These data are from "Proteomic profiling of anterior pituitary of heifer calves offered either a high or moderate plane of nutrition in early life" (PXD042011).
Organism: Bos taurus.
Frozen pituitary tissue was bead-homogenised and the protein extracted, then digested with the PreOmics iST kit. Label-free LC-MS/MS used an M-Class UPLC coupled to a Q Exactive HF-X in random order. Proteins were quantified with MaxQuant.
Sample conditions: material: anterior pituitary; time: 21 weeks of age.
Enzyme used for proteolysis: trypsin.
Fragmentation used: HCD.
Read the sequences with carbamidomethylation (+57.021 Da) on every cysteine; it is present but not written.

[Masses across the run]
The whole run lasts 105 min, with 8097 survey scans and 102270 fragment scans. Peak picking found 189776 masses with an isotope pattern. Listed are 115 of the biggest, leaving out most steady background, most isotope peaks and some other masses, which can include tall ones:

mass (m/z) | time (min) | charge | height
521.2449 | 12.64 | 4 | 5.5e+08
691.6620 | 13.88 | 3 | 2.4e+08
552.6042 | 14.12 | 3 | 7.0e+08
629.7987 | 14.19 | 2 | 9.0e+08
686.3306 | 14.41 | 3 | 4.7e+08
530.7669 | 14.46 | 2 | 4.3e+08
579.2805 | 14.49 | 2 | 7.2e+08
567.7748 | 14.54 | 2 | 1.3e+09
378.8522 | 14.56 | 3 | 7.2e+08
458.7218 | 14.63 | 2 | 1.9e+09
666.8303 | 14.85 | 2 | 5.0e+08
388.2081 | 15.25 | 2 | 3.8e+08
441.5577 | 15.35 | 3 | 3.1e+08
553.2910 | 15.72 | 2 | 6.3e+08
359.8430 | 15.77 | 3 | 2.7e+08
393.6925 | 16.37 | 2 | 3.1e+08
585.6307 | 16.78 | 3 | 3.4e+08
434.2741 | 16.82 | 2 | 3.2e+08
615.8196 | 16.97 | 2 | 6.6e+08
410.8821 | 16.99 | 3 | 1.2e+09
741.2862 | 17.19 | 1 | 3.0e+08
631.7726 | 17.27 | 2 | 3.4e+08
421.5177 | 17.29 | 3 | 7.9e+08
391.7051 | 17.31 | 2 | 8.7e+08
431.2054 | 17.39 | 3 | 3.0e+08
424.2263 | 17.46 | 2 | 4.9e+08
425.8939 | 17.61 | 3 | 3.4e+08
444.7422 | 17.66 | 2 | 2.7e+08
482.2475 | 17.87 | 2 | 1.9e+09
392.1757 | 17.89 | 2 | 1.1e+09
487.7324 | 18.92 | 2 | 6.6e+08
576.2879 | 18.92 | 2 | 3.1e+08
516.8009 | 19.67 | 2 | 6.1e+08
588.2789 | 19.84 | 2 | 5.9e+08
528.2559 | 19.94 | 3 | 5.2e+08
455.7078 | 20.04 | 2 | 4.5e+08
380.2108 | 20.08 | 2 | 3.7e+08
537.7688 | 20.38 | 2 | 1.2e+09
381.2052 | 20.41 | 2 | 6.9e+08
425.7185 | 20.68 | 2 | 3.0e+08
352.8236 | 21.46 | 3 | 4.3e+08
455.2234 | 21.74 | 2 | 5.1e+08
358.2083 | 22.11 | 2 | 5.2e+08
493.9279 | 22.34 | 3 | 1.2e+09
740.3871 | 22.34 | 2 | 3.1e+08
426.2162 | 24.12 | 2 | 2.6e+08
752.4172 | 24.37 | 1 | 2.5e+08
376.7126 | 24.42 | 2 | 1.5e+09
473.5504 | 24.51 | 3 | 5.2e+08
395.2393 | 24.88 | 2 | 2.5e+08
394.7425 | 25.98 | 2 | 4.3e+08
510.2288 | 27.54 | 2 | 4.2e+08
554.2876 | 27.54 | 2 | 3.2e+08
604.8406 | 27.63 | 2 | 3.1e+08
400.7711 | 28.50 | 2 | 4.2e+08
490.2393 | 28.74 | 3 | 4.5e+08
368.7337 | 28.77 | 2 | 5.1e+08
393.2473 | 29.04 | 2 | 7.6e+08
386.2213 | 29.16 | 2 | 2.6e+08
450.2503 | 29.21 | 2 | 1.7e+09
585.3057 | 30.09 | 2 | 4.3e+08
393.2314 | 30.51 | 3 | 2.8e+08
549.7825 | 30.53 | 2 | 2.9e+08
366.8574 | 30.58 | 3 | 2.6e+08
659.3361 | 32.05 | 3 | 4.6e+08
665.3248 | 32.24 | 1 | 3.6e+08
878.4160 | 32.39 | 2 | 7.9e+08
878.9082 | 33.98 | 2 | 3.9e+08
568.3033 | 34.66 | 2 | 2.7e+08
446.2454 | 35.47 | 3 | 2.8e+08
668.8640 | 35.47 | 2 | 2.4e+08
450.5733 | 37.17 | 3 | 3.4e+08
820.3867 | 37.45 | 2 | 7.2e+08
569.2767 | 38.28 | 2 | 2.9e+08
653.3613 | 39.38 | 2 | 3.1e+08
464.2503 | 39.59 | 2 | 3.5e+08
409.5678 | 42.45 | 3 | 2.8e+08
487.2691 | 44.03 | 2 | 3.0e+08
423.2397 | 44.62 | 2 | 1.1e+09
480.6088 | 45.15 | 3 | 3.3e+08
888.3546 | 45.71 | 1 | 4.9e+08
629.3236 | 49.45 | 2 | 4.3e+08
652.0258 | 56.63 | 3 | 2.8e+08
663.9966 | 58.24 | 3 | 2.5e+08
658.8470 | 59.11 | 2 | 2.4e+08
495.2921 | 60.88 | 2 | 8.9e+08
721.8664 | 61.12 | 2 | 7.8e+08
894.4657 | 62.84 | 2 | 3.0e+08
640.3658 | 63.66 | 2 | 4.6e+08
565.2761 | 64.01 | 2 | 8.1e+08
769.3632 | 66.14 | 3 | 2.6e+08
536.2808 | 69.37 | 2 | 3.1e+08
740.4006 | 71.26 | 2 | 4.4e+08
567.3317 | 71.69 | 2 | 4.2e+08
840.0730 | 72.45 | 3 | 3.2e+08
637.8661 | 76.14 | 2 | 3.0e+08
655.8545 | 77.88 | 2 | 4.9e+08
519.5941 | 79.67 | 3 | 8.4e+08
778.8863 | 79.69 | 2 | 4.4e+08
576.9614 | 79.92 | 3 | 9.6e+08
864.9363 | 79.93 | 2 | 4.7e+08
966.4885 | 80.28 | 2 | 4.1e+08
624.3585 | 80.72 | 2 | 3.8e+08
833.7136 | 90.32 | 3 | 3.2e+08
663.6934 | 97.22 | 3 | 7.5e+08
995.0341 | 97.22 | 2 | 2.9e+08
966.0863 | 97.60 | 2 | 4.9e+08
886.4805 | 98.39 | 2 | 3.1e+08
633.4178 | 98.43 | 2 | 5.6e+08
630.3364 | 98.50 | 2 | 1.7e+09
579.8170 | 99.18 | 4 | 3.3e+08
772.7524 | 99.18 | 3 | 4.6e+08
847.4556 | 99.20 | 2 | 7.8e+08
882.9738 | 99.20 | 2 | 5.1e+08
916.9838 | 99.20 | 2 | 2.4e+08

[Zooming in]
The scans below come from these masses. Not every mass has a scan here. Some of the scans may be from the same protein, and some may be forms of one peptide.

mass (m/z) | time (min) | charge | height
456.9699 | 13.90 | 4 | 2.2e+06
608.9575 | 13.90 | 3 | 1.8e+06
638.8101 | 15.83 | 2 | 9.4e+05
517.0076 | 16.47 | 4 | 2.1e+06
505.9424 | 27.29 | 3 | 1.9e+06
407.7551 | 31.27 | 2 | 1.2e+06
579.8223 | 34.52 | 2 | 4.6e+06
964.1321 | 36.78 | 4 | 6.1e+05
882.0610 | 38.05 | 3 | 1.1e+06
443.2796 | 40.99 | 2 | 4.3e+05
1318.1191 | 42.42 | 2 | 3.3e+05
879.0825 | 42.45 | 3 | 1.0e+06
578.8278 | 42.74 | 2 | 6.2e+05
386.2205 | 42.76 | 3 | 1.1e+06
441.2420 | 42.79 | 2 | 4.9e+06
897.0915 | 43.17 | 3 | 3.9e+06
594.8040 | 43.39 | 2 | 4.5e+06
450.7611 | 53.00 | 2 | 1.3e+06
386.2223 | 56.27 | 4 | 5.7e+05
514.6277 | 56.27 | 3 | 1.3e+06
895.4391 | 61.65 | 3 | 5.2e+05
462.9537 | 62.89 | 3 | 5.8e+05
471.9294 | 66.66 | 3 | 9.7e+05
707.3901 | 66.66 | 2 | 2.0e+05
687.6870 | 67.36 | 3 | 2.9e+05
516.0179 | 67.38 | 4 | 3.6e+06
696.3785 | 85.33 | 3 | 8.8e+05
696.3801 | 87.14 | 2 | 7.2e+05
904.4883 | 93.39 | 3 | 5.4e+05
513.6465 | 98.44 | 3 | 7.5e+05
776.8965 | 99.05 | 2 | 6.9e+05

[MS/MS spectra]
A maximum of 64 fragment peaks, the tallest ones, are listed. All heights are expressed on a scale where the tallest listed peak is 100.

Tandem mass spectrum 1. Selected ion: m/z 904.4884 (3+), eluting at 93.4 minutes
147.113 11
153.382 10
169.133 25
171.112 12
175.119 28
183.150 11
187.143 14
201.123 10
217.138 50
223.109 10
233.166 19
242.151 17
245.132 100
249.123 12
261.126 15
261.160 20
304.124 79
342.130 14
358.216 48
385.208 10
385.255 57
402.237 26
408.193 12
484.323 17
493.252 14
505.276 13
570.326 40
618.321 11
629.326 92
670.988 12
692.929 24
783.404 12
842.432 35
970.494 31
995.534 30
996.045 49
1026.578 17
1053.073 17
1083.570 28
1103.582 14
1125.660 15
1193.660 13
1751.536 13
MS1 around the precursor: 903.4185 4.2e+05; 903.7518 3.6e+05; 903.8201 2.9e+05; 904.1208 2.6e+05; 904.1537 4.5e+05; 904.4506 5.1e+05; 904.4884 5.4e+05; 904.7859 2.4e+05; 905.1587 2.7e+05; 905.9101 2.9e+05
Interpreted peaks: 175.119 is y1, 217.138 is a2, 245.132 is b2, 358.216 is b3, 385.255 is y3, 484.323 is y4, 505.276 is b4, 995.534 is y19^2, 1026.578 is y9, 1125.660 is y10
Proposed peptide: IMLFTGGPPTQGPGMVVGDELKVPIR via the M+2 peak [0.90]
Source protein: Protein transport protein Sec23B (SEC23B, Q3SZN2)

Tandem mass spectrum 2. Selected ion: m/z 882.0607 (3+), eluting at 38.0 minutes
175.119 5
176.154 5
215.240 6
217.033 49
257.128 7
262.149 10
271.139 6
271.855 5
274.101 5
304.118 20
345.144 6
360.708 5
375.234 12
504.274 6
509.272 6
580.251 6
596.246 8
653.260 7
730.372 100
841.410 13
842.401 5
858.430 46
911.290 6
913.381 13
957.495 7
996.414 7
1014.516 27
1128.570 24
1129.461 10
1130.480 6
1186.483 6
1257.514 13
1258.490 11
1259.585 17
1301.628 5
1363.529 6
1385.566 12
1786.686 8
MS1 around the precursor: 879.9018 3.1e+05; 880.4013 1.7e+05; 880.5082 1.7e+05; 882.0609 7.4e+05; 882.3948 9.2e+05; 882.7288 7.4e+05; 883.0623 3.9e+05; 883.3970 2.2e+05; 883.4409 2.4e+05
Interpreted peaks: 175.119 is y1, 262.149 is y2, 271.139 is int. NGV, 274.101 is int. TDG, 375.234 is y3, 504.274 is y4, 596.246 is b5, 653.260 is b6, 730.372 is y6, 841.410 is y7-NH3, 858.430 is y7, 913.381 is b8, 957.495 is y8, 996.414 is b9-H2O, 1014.516 is y9, 1128.570 is y10, 1129.461 is b10, 1186.483 is b11, 1257.514 is b12, 1259.585 is y11, 1385.566 is b13
Proposed peptide: DSQHQGPYTDGAQMNGVQPEEISR [0.99]
Source protein: General vesicular transport factor p115 (USO1, P41541)

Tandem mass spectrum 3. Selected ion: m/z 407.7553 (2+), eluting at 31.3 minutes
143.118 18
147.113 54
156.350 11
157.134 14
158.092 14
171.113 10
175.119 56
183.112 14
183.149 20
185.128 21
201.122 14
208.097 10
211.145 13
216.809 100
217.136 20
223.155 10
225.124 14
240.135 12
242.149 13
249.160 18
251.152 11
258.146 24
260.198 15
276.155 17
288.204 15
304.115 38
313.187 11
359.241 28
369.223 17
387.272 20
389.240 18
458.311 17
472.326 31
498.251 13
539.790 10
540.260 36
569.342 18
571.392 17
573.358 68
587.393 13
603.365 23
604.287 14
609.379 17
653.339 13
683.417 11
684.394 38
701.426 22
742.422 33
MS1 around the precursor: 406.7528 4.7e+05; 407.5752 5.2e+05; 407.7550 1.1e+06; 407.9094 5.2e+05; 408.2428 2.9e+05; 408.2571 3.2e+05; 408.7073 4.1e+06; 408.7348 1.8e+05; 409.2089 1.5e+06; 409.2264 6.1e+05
Interpreted peaks: 147.113 is y1, 225.124 is b2-NH3, 242.149 is b2, 258.146 is y2-H2O, 276.155 is y2, 313.187 is b3, 389.240 is y3, 573.358 is y5, 684.394 is y6-NH3, 701.426 is y6
Proposed peptide: LQALLEK [0.95]
Source protein: RAB3 GTPase activating non-catalytic protein subunit 2 (RAB3GAP2, A0AAA9T768)

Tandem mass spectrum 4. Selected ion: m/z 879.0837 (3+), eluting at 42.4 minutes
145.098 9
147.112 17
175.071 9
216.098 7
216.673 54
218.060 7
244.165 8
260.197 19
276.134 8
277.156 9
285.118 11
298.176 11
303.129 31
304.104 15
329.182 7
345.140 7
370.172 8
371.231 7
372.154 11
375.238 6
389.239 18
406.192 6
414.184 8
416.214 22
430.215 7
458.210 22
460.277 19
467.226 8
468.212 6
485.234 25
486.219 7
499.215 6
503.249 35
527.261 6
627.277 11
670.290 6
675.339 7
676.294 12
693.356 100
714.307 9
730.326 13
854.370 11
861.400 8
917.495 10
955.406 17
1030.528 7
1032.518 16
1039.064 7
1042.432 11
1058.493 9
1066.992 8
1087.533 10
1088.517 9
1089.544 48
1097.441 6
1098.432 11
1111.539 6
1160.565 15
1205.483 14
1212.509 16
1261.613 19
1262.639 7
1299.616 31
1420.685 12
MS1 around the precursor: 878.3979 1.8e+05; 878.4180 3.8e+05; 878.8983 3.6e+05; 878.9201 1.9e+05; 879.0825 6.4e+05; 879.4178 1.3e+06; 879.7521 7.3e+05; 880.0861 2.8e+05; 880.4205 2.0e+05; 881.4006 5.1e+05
Interpreted peaks: 147.112 is y1, 175.071 is b2, 260.197 is y2, 285.118 is b3-H2O, 298.176 is int. LSP, 303.129 is b3, 329.182 is int. SQL, 345.140 is int. TNE, 370.172 is int. PGTN, 371.231 is y3-H2O, 372.154 is int. NEQ, 389.239 is y3, 416.214 is b4, 460.277 is y4, 485.234 is b5-H2O, 486.219 is b5-NH3, 499.215 is int. PGTNE, 503.249 is b5, 627.277 is int. PGTNEQ, 917.495 is y8, 1032.518 is y9, 1058.493 is y21-NH3^2, 1066.992 is y21^2, 1089.544 is y10, 1160.565 is y11, 1261.613 is y12
Proposed peptide: SSQLSPGTNEQSSATAGDSEQIAELK [0.99]
Source protein: General vesicular transport factor p115 (USO1, P41541)

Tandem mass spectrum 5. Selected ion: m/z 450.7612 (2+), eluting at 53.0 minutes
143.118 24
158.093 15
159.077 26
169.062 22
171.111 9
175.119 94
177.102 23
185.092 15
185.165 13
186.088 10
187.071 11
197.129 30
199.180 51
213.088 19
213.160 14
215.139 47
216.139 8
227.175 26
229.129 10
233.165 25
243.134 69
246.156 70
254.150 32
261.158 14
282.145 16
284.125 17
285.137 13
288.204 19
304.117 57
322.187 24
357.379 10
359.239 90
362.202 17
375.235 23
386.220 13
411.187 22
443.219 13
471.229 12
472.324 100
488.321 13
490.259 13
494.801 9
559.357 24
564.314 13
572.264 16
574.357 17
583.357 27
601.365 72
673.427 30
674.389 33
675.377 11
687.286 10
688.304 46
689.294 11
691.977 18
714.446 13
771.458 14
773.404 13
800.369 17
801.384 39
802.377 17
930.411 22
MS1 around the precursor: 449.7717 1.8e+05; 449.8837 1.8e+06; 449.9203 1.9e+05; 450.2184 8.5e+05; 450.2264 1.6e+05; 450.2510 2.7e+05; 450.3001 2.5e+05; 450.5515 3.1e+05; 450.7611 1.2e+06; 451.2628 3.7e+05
Interpreted peaks: 158.093 is y1-NH3, 159.077 is a2, 169.062 is b2-H2O, 175.119 is y1, 187.071 is b2, 229.129 is y2-NH3, 246.156 is y2, 282.145 is b3-H2O, 359.239 is y3, 411.187 is b4-H2O, 472.324 is y4, 583.357 is y5-H2O, 601.365 is y5, 714.446 is y6
Proposed peptide: EGLELLAR [0.99]
Source protein: RAB3 GTPase activating non-catalytic protein subunit 2 (RAB3GAP2, A0AAA9T768)

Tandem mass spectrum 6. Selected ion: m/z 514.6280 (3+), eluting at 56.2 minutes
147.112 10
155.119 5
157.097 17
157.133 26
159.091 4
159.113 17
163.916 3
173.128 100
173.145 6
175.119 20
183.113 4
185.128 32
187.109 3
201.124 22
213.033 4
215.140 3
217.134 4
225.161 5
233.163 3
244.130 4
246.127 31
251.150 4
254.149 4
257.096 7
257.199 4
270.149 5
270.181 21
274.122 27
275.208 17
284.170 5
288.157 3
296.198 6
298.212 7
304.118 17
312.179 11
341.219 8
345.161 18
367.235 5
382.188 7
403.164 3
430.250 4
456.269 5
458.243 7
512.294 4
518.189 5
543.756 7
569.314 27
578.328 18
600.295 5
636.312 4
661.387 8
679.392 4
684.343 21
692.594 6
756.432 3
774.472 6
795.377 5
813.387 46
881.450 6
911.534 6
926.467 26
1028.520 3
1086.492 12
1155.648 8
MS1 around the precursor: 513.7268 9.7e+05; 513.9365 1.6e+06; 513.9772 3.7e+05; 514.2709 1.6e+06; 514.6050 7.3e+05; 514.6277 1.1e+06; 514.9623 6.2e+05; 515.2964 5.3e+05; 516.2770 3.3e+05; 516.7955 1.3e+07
Interpreted peaks: 147.112 is y1, 173.128 is a2, 183.113 is b2-H2O, 187.109 is y3-NH3^2, 201.124 is b2, 257.199 is y2-H2O, 270.149 is b3-H2O, 275.208 is y2, 288.157 is b3, 298.212 is int. LAL, 382.188 is int. PFH, 456.269 is y8^2, 569.314 is y10-H2O^2, 578.328 is y10^2, 661.387 is y6, 679.392 is int. PFHLAL, 774.472 is y7, 911.534 is y8, 1155.648 is y10
Proposed peptide: TVSVPFHLALSDKK [0.99]
Source protein: RAB3 GTPase activating non-catalytic protein subunit 2 (RAB3GAP2, A0AAA9T768)
Probably co-isolated: GVIALCIEDGSIHR, 3+, precursor 513.94. Ions: 157.097 is b2, 175.119 is y1, 270.181 is b3, 312.179 is y2, 341.219 is b4, 512.294 is y4, 684.343 is y6, 813.387 is y7, 926.467 is y8, 1086.492 is y9

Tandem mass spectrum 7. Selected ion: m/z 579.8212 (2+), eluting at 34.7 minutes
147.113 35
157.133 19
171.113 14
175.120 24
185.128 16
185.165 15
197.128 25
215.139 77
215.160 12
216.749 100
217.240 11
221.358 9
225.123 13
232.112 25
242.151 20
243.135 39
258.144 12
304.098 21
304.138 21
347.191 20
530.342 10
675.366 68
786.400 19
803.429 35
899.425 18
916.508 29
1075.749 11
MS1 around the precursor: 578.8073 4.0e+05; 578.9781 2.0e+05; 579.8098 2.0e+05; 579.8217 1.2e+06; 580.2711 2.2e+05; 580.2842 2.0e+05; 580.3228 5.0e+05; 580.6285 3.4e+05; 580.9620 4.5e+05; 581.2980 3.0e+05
Interpreted peaks: 147.113 is y1, 157.133 is int. LA-CO, 185.128 is int. LA, 215.139 is a2, 225.123 is b2-H2O, 242.151 is int. LQ, 243.135 is b2, 258.144 is y2-H2O, 347.191 is y3, 675.366 is y6, 786.400 is y7-NH3, 803.429 is y7, 916.508 is y8
Proposed peptide: ELLQSQLAEK [0.99]
Source protein: General vesicular transport factor p115 (USO1, P41541)

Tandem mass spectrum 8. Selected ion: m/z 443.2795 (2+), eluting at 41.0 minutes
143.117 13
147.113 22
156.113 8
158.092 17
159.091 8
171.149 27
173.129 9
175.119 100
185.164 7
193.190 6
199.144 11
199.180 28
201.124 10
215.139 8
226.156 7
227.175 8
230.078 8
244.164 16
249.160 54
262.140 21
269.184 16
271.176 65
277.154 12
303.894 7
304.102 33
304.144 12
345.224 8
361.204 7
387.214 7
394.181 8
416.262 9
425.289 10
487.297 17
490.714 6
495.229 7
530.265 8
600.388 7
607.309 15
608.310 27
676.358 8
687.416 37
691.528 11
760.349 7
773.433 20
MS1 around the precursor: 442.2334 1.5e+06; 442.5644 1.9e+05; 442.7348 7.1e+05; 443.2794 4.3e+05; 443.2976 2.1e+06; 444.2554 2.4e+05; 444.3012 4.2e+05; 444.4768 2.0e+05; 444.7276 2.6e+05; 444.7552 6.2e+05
Interpreted peaks: 158.092 is y1-NH3, 171.149 is a2, 175.119 is y1, 199.144 is b2, 271.176 is y2-NH3, 345.224 is y3, 416.262 is y4, 487.297 is y5, 600.388 is y6, 687.416 is y7
Proposed peptide: VVSIAAGLR [0.99]
Source protein: Secretion-regulating guanine nucleotide exchange factor (SERGEF, Q3MHW0)

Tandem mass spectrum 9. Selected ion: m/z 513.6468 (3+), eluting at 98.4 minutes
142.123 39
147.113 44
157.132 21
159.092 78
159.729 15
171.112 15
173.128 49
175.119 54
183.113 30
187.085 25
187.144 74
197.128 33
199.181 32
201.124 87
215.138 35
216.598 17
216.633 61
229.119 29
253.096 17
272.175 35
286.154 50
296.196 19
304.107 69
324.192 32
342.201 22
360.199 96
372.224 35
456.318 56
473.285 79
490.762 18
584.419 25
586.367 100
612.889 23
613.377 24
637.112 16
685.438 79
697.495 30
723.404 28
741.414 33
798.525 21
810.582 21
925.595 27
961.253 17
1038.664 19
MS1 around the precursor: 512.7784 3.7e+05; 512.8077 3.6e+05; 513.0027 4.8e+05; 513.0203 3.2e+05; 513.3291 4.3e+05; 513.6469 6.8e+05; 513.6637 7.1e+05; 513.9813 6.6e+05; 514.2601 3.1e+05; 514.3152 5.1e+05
Interpreted peaks: 171.112 is int. IG, 175.119 is y1, 201.124 is a2, 229.119 is b2, 286.154 is y2-NH3, 324.192 is b3-H2O, 342.201 is b3, 360.199 is y3, 473.285 is y4, 586.367 is y5, 685.438 is y6, 723.404 is b7-H2O, 741.414 is b7, 798.525 is y7
Proposed peptide: EVLASQLLVLIGQR [0.99]
Source protein: RAB3 GTPase activating non-catalytic protein subunit 2 (RAB3GAP2, A0AAA9T768)

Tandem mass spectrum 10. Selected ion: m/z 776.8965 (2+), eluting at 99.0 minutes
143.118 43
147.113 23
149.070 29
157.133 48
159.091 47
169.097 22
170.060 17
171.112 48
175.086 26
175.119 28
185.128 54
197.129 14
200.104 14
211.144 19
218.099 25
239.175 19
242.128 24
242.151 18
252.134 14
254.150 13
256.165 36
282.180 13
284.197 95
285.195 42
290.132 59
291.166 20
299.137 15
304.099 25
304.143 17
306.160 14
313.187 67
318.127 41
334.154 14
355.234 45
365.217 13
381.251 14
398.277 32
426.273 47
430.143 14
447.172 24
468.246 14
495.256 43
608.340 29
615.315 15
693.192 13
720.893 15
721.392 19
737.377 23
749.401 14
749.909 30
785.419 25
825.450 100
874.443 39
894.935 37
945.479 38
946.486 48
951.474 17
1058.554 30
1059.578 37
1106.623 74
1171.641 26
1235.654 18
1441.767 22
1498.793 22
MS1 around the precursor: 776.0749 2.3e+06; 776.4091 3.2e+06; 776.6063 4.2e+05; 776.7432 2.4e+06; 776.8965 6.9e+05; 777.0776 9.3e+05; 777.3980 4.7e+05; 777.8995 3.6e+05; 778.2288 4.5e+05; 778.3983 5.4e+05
Interpreted peaks: 147.113 is y1, 159.091 is W immonium, 282.180 is int. PAI, 290.132 is a2, 318.127 is b2, 447.172 is b3, 468.246 is y4, 495.256 is int. IFSF, 615.315 is y5, 825.450 is y7, 1106.623 is y10
Proposed peptide: WMEPAIPIFSFSK [0.99]
Source protein: Protein O-glucosyltransferase 1 (POGLUT1, Q5E9Q1)

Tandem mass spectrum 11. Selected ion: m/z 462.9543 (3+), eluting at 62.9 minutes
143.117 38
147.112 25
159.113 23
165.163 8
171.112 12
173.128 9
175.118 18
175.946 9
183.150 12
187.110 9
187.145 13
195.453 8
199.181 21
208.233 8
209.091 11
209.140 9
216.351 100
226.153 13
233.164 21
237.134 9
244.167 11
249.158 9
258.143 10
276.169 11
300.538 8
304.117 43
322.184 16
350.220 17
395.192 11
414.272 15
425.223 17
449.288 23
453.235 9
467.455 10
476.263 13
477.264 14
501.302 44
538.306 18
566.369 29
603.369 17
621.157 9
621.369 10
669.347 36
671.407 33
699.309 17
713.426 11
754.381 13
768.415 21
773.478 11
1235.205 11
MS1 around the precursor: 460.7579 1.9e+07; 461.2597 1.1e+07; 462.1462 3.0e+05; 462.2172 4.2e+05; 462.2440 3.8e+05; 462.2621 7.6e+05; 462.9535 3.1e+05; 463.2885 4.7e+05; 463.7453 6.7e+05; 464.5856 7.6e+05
Interpreted peaks: 147.112 is y1, 350.220 is b3, 414.272 is y4, 449.288 is b4, 501.302 is y5, 603.369 is b6, 671.407 is y7, 773.478 is b8
Proposed peptide: LVHVPGLGLSGPIK [0.98]
Source protein: Serine/threonine-protein kinase 11-interacting protein (STK11IP, A0AAA9TZ96)
Probably co-isolated: ASVMLFMK, 2+, precursor 463.75. Ions: 425.223 is y3, 538.306 is y4, 669.347 is y5, 768.415 is y6

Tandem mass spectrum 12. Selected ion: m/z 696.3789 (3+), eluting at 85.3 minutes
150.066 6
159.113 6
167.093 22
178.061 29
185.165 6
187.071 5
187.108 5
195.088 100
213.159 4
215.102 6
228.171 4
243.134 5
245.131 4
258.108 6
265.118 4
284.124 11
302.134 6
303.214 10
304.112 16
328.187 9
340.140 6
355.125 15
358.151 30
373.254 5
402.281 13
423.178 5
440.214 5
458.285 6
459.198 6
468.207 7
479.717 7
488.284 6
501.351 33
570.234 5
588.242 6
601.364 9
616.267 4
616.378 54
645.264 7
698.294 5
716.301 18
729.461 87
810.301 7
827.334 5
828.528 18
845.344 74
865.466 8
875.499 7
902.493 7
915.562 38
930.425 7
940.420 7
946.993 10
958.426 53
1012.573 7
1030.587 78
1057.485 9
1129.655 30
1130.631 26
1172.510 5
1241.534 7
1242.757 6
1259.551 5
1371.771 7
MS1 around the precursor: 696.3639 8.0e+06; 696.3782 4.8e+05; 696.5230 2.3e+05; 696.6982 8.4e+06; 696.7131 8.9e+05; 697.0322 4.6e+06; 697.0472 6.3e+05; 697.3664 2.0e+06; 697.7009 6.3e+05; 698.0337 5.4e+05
Interpreted peaks: 187.071 is b2, 258.108 is b3, 355.125 is b4-H2O, 468.207 is b5-H2O, 875.499 is y7, 1130.631 is y10
Proposed peptide: EGADLLMVKPGTPYLDIVR [0.60]
Source protein: Delta-aminolevulinic acid dehydratase (ALAD, Q58DK5), if the peptide is right
Probably co-isolated: GHYTEGAELVDSVLDVVRK, 3+, precursor 696.36. Ions: 195.088 is b2, 303.214 is y2, 358.151 is b3, 402.281 is y3, 459.198 is b4, 501.351 is y4, 588.242 is b5, 616.378 is y5, 645.264 is b6, 716.301 is b7, 729.461 is y6, 828.528 is y7, 845.344 is b8, 915.562 is y8, 958.426 is b9, 1030.587 is y9, 1129.655 is y10, 1259.551 is b12

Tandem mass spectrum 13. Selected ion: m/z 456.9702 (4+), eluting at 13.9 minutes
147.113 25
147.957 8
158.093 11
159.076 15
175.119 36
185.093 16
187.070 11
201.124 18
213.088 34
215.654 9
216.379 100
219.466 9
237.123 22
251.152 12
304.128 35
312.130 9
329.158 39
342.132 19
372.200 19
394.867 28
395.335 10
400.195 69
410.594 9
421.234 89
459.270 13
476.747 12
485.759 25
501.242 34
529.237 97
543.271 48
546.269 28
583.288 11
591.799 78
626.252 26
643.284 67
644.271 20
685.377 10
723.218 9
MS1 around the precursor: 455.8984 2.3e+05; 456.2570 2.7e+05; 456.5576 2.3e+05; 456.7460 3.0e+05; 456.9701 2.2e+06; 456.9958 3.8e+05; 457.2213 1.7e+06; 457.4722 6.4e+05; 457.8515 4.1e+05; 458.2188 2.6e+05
Interpreted peaks: 158.093 is y1-NH3, 159.076 is int. DA-CO, 175.119 is y1, 185.093 is int. PD-CO, 187.070 is int. DA, 213.088 is int. PD, 312.130 is b3-NH3, 329.158 is b3, 342.132 is int. PDE, 372.200 is a4, 394.867 is y10^3, 400.195 is b4, 421.234 is y7^2, 459.270 is y4, 476.747 is y8-H2O^2, 485.759 is y8^2, 501.242 is a5, 529.237 is b5, 543.271 is y9^2, 583.288 is y10-NH3^2, 591.799 is y10^2, 626.252 is b6-NH3, 643.284 is b6
Proposed peptide: GRDAENPDEPREGINR [0.99]
Source protein: RAB3 GTPase activating non-catalytic protein subunit 2 (RAB3GAP2, A0AAA9T768)

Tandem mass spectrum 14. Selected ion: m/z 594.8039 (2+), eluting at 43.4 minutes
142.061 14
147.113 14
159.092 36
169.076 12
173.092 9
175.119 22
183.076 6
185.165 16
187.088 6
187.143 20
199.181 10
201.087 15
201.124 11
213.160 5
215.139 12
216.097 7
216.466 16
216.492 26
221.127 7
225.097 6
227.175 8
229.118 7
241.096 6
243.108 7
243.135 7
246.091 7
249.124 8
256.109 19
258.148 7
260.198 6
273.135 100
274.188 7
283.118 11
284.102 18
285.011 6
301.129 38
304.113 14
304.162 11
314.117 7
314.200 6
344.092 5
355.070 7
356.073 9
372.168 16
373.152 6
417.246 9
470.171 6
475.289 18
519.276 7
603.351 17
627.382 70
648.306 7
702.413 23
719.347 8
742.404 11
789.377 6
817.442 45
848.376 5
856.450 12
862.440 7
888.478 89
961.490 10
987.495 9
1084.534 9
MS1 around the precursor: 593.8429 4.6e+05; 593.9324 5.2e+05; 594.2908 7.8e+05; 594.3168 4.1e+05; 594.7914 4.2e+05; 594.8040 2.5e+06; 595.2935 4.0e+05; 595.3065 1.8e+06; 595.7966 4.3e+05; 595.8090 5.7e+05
Interpreted peaks: 147.113 is y1, 159.092 is W immonium, 216.097 is int. QS, 260.198 is y2, 273.135 is a2, 283.118 is b2-H2O, 284.102 is b2-NH3, 301.129 is b2, 372.168 is b3, 373.152 is int. WAD, 470.171 is b4-NH3, 475.289 is y4, 603.351 is y5, 702.413 is y6, 817.442 is y7, 888.478 is y8
Proposed peptide: NWADVQSQLK [0.99]
Source protein: Protein transport protein Sec23B (SEC23B, Q3SZN2)
Probably co-isolated: EAMNDPLLER, 2+, precursor 594.29. Ions: 175.119 is y1, 201.087 is b2, 304.162 is y2, 417.246 is y3, 627.382 is y5, 856.450 is y7, 987.495 is y8

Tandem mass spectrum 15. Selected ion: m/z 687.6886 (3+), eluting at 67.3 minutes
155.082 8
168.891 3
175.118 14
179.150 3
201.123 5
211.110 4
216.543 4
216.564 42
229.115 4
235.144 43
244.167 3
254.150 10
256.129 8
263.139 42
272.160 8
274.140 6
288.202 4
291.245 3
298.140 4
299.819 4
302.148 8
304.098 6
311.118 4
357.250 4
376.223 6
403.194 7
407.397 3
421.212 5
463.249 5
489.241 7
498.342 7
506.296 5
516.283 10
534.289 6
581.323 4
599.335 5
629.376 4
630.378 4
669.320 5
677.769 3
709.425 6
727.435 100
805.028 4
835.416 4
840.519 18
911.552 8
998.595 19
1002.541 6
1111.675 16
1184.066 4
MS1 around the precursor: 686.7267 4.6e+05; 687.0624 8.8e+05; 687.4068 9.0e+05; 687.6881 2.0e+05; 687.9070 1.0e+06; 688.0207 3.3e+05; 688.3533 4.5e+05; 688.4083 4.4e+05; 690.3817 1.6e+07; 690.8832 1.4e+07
Interpreted peaks: 175.118 is y1, 288.202 is y2, 311.118 is b2, 498.342 is y4, 835.416 is b7, 1002.541 is y8
Proposed peptide: (ac)-MHPQSVLHSGYFHPLLR [0.90]
Source protein: Delta-aminolevulinic acid dehydratase (ALAD, Q58DK5)
Probably co-isolated: YVISAIPPTLTAK, 2+, precursor 687.41. Ions: 263.139 is b2, 376.223 is b3, 534.289 is b5, 630.378 is y6, 727.435 is y7, 840.519 is y8, 911.552 is y9, 1111.675 is y11

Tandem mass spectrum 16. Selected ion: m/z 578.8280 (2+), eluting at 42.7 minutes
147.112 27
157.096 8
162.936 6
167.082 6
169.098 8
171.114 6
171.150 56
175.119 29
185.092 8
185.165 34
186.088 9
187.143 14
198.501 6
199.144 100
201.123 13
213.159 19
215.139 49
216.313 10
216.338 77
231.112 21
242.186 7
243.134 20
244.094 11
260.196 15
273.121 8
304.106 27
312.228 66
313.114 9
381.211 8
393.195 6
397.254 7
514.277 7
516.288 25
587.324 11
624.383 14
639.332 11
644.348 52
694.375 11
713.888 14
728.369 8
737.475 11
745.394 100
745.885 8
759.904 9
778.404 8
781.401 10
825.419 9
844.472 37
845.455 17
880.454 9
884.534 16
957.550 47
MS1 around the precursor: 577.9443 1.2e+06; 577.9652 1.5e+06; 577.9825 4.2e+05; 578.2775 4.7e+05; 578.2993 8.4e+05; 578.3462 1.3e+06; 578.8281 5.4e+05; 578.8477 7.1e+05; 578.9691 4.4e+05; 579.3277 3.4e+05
Interpreted peaks: 147.112 is y1, 242.186 is y2-H2O, 260.196 is y2, 273.121 is b3, 397.254 is y3, 624.383 is y5, 737.475 is y6, 884.534 is y7
Proposed peptide: GSQFILNHLK [0.90]
Source protein: Protein O-glucosyltransferase 1 (POGLUT1, Q5E9Q1)

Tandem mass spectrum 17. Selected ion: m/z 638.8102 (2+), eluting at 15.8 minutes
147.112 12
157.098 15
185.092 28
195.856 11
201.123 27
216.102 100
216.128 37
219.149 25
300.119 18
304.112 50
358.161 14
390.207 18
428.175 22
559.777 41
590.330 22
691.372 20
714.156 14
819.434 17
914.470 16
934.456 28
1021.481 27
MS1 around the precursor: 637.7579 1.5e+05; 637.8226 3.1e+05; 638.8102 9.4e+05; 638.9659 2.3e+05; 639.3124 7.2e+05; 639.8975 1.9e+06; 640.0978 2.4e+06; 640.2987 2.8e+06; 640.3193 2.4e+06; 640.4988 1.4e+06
Interpreted peaks: 300.119 is int. PSD, 390.207 is y4, 428.175 is int. PSDQ, 559.777 is y11^2, 590.330 is y6, 691.372 is y7, 819.434 is y8, 934.456 is y9, 1021.481 is y10
Proposed peptide: ASPSDQTSLSAGR [0.99]
Source protein: GPRIN family member 3 (GPRIN3, G3N2G3)

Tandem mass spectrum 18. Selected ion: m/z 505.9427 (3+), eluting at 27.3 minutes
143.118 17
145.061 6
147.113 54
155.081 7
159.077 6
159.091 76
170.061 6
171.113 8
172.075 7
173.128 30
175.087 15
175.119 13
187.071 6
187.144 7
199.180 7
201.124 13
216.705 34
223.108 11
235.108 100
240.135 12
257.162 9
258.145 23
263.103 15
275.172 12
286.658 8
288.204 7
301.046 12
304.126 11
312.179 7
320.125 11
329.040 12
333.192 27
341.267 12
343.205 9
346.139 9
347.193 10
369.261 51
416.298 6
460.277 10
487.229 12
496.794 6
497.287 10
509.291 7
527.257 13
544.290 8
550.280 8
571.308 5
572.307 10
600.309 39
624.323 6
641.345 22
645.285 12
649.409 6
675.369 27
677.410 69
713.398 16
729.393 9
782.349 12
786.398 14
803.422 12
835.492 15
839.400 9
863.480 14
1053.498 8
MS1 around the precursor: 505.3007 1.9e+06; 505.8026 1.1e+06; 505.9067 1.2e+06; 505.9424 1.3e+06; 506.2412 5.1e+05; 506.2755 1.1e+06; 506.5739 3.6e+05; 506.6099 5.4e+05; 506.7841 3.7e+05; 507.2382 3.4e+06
Against scan 7, the neutral mass is about 357.18 Da heavier. Shared peaks include that scan's y1, y3, y6 and y7. Moved by the same mass: that scan's b2 to 600.309 (b5 here).
Interpreted peaks: 147.113 is y1, 235.108 is b4-H2O^2, 258.145 is y2-H2O, 347.193 is y3, 460.277 is y4, 487.229 is b4, 571.308 is y5-NH3, 600.309 is b5, 675.369 is y6, 713.398 is b6, 786.398 is y7-NH3, 803.422 is y7
Proposed peptide: SNRELLQSQLAEK [0.99]
Source protein: General vesicular transport factor p115 (USO1, P41541)
Probably co-isolated: RVLPPNWK, 2+, precursor 505.30. Ions: 333.192 is y2, 369.261 is b3, 544.290 is y4, 641.345 is y5, 677.410 is b6

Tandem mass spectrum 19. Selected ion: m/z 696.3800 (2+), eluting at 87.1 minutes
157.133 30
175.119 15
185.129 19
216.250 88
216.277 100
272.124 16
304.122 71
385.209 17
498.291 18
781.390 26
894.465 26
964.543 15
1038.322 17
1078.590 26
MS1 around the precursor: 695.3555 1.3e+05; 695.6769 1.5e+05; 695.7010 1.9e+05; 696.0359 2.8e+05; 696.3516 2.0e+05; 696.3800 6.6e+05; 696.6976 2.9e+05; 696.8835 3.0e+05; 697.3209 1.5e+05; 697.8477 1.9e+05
Interpreted peaks: 157.133 is a2, 175.119 is y1, 185.129 is b2, 272.124 is int. AEA, 385.209 is b4, 498.291 is b5, 781.390 is y7, 894.465 is y8, 1078.590 is y10
Proposed peptide: IAEALLSDLSGFR [0.99]
Source protein: Cytoplasmic dynein 2 heavy chain 1 (DYNC2H1, A0AAA9TWT4)

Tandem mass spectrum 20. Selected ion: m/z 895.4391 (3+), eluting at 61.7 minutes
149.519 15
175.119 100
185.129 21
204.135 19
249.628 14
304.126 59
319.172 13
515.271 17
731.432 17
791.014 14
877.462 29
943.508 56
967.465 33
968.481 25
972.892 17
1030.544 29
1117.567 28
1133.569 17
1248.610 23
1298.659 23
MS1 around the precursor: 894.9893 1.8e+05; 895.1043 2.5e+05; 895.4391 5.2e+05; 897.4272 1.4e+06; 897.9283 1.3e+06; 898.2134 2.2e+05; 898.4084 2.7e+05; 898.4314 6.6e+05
Interpreted peaks: 185.129 is b2, 204.135 is y2, 515.271 is b5, 731.432 is y7, 943.508 is y9, 967.465 is b9, 968.481 is y19-NH3^2, 1030.544 is y10, 1117.567 is y11, 1248.610 is y12
Proposed peptide: ALMQASEHVPTQAAMSSPDIVSEVGK via the M+1 peak [0.90]
Source protein: GPRIN family member 3 (GPRIN3, G3N2G3)

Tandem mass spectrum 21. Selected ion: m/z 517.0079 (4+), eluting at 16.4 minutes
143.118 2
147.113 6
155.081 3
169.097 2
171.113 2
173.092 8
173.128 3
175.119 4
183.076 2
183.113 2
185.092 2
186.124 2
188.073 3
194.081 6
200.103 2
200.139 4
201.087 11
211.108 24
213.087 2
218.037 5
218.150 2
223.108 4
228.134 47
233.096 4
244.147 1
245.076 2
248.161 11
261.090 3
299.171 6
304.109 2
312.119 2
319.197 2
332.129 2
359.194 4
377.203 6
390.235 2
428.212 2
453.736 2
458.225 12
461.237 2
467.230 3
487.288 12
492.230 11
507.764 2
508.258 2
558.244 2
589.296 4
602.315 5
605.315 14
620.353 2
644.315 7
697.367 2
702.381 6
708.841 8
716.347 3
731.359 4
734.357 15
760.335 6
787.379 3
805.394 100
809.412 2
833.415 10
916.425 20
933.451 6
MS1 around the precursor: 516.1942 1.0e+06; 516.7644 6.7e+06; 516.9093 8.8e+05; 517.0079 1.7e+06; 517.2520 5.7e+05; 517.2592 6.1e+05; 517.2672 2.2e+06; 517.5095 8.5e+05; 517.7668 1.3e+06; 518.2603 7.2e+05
Interpreted peaks: 147.113 is y1, 200.139 is y2-H2O, 213.087 is b2-H2O, 218.150 is y2, 244.147 is y5^2, 319.197 is y3, 390.235 is y4, 487.288 is y5, 602.315 is y6, 731.359 is y7
Proposed peptide: ETGKPKGDATVSYEDPATAK [0.90]
Source protein: RNA-binding protein EWS (EWSR1, A0A3S5ZPJ4)

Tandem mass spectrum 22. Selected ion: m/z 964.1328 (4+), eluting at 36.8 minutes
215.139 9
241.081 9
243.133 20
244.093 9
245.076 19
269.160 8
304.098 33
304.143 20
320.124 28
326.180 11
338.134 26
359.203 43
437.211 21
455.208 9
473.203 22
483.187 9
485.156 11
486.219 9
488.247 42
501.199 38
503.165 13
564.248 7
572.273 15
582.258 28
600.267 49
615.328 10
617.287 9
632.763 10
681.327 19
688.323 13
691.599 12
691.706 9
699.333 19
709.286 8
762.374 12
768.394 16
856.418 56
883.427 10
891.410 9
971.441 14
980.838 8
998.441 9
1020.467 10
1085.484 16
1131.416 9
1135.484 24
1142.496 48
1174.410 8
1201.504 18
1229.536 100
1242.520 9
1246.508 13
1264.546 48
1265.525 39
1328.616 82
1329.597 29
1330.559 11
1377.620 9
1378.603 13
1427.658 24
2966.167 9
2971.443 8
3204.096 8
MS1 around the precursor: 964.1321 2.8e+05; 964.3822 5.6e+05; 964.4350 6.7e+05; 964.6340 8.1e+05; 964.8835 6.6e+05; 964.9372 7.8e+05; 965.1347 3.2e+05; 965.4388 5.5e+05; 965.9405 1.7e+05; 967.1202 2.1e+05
Interpreted peaks: 215.139 is a2, 243.133 is b2, 269.160 is y2, 326.180 is y3, 437.211 is b4, 455.208 is int. PVEE, 564.248 is y10^2, 615.328 is b6-H2O, 632.763 is b11^2, 762.374 is b7, 768.394 is y7, 883.427 is y8, 891.410 is b8, 980.838 is y17^2, 998.441 is y9, 1020.467 is b9, 1135.484 is b10, 1174.410 is y21^2, 1242.520 is y11, 1246.508 is b11-H2O, 1264.546 is b11, 1377.620 is b12, 3204.096 is y28-NH3
Proposed peptide: ELGHPVEEEDELESGDQDDEDDEDEDDGKEQGHI [0.90]
Source protein: General vesicular transport factor p115 (USO1, P41541)

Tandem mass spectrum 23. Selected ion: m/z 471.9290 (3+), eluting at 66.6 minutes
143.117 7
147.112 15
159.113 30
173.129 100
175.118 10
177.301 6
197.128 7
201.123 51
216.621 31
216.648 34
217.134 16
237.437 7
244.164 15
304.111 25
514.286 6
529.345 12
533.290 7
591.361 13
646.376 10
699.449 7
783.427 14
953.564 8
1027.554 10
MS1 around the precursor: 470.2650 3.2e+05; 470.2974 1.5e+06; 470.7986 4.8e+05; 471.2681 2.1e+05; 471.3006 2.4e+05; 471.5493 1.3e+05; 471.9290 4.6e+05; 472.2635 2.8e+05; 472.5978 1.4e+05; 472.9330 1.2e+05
Relative to scan 6, the neutral mass is about 128.10 Da lighter. Shared peaks include scan 6's b2 and y1. Moved by the same mass, divided by the ion's charge: scan 6's y6 to 533.290 (y5 here), y7 to 646.376 (y6 here), y8 to 783.427 (y7 here), y10 to 1027.554 (y9 here), y10^2 to 514.286 (y9^2 here).
Interpreted peaks: 147.112 is y1, 173.129 is a2, 197.128 is int. VP, 201.123 is b2, 514.286 is y9^2, 533.290 is y5, 646.376 is y6, 783.427 is y7, 1027.554 is y9
Proposed peptide: TVSVPFHLALSDK [0.99]
Source protein: RAB3 GTPase activating non-catalytic protein subunit 2 (RAB3GAP2, A0AAA9T768)

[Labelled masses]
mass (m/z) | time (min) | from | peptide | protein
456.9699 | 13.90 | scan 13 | GRDAENPDEPREGINR | RAB3GAP2
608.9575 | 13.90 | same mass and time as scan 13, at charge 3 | GRDAENPDEPREGINR | RAB3GAP2
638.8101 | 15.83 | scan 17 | ASPSDQTSLSAGR | GPRIN3
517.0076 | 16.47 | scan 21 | ETGKPKGDATVSYEDPATAK | EWSR1
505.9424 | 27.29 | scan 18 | SNRELLQSQLAEK | USO1
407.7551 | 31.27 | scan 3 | LQALLEK | RAB3GAP2
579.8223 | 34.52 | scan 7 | ELLQSQLAEK | USO1
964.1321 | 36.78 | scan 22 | ELGHPVEEEDELESGDQDDEDDEDEDDGKEQGHI | USO1
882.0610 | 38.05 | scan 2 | DSQHQGPYTDGAQMNGVQPEEISR | USO1
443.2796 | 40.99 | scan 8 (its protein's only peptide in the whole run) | VVSIAAGLR | SERGEF (rests on one peptide)
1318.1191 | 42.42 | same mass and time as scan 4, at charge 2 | SSQLSPGTNEQSSATAGDSEQIAELK | USO1
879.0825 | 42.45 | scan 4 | SSQLSPGTNEQSSATAGDSEQIAELK | USO1
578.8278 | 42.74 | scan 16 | GSQFILNHLK | POGLUT1
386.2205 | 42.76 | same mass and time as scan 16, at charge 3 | GSQFILNHLK | POGLUT1
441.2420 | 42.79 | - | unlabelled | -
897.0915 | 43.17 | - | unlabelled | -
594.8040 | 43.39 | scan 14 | NWADVQSQLK | SEC23B
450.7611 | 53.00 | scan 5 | EGLELLAR | RAB3GAP2
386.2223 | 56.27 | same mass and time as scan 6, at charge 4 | TVSVPFHLALSDKK | RAB3GAP2
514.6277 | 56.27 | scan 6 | TVSVPFHLALSDKK | RAB3GAP2
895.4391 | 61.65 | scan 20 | ALMQASEHVPTQAAMSSPDIVSEVGK via the M+1 peak | GPRIN3
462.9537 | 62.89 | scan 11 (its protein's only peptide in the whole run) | LVHVPGLGLSGPIK | STK11IP (rests on one peptide)
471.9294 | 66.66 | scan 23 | TVSVPFHLALSDK | RAB3GAP2
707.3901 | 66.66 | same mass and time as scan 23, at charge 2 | TVSVPFHLALSDK | RAB3GAP2
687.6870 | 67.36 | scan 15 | (ac)-MHPQSVLHSGYFHPLLR | ALAD
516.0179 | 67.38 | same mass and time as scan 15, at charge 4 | (ac)-MHPQSVLHSGYFHPLLR | ALAD
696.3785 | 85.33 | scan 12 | EGADLLMVKPGTPYLDIVR (uncertain) | ALAD, if the peptide is right
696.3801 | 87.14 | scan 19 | IAEALLSDLSGFR | DYNC2H1
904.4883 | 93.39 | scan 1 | IMLFTGGPPTQGPGMVVGDELKVPIR via the M+2 peak | SEC23B
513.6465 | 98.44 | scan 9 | EVLASQLLVLIGQR | RAB3GAP2
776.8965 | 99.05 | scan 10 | WMEPAIPIFSFSK | POGLUT1

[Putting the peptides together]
- Scans 1 and 14: 2 peptides of Protein transport protein Sec23B (SEC23B, Q3SZN2). These scans cover residues 288-313 and 504-513 of its 767 residues.
- Scans 2, 4, 7, 18 and 22: 5 peptides of General vesicular transport factor p115 (USO1, P41541). These scans cover residues 711-734, 744-756, 765-790 and 928-961 of its 961 residues.
- Scans 3, 5, 6, 9, 13 and 23: 6 peptides of RAB3 GTPase activating non-catalytic protein subunit 2 (RAB3GAP2, A0AAA9T768). These scans cover residues 537-550, 685-691, 965-980, 1301-1314 and 1326-1333 of its 1396 residues.
- Scans 10 and 16: 2 peptides of Protein O-glucosyltransferase 1 (POGLUT1, Q5E9Q1). These scans cover residues 140-152 and 342-351 of its 392 residues.
- Scans 17 and 20: 2 peptides of GPRIN family member 3 (GPRIN3, G3N2G3). These scans cover residues 64-89 and 463-475 of its 780 residues.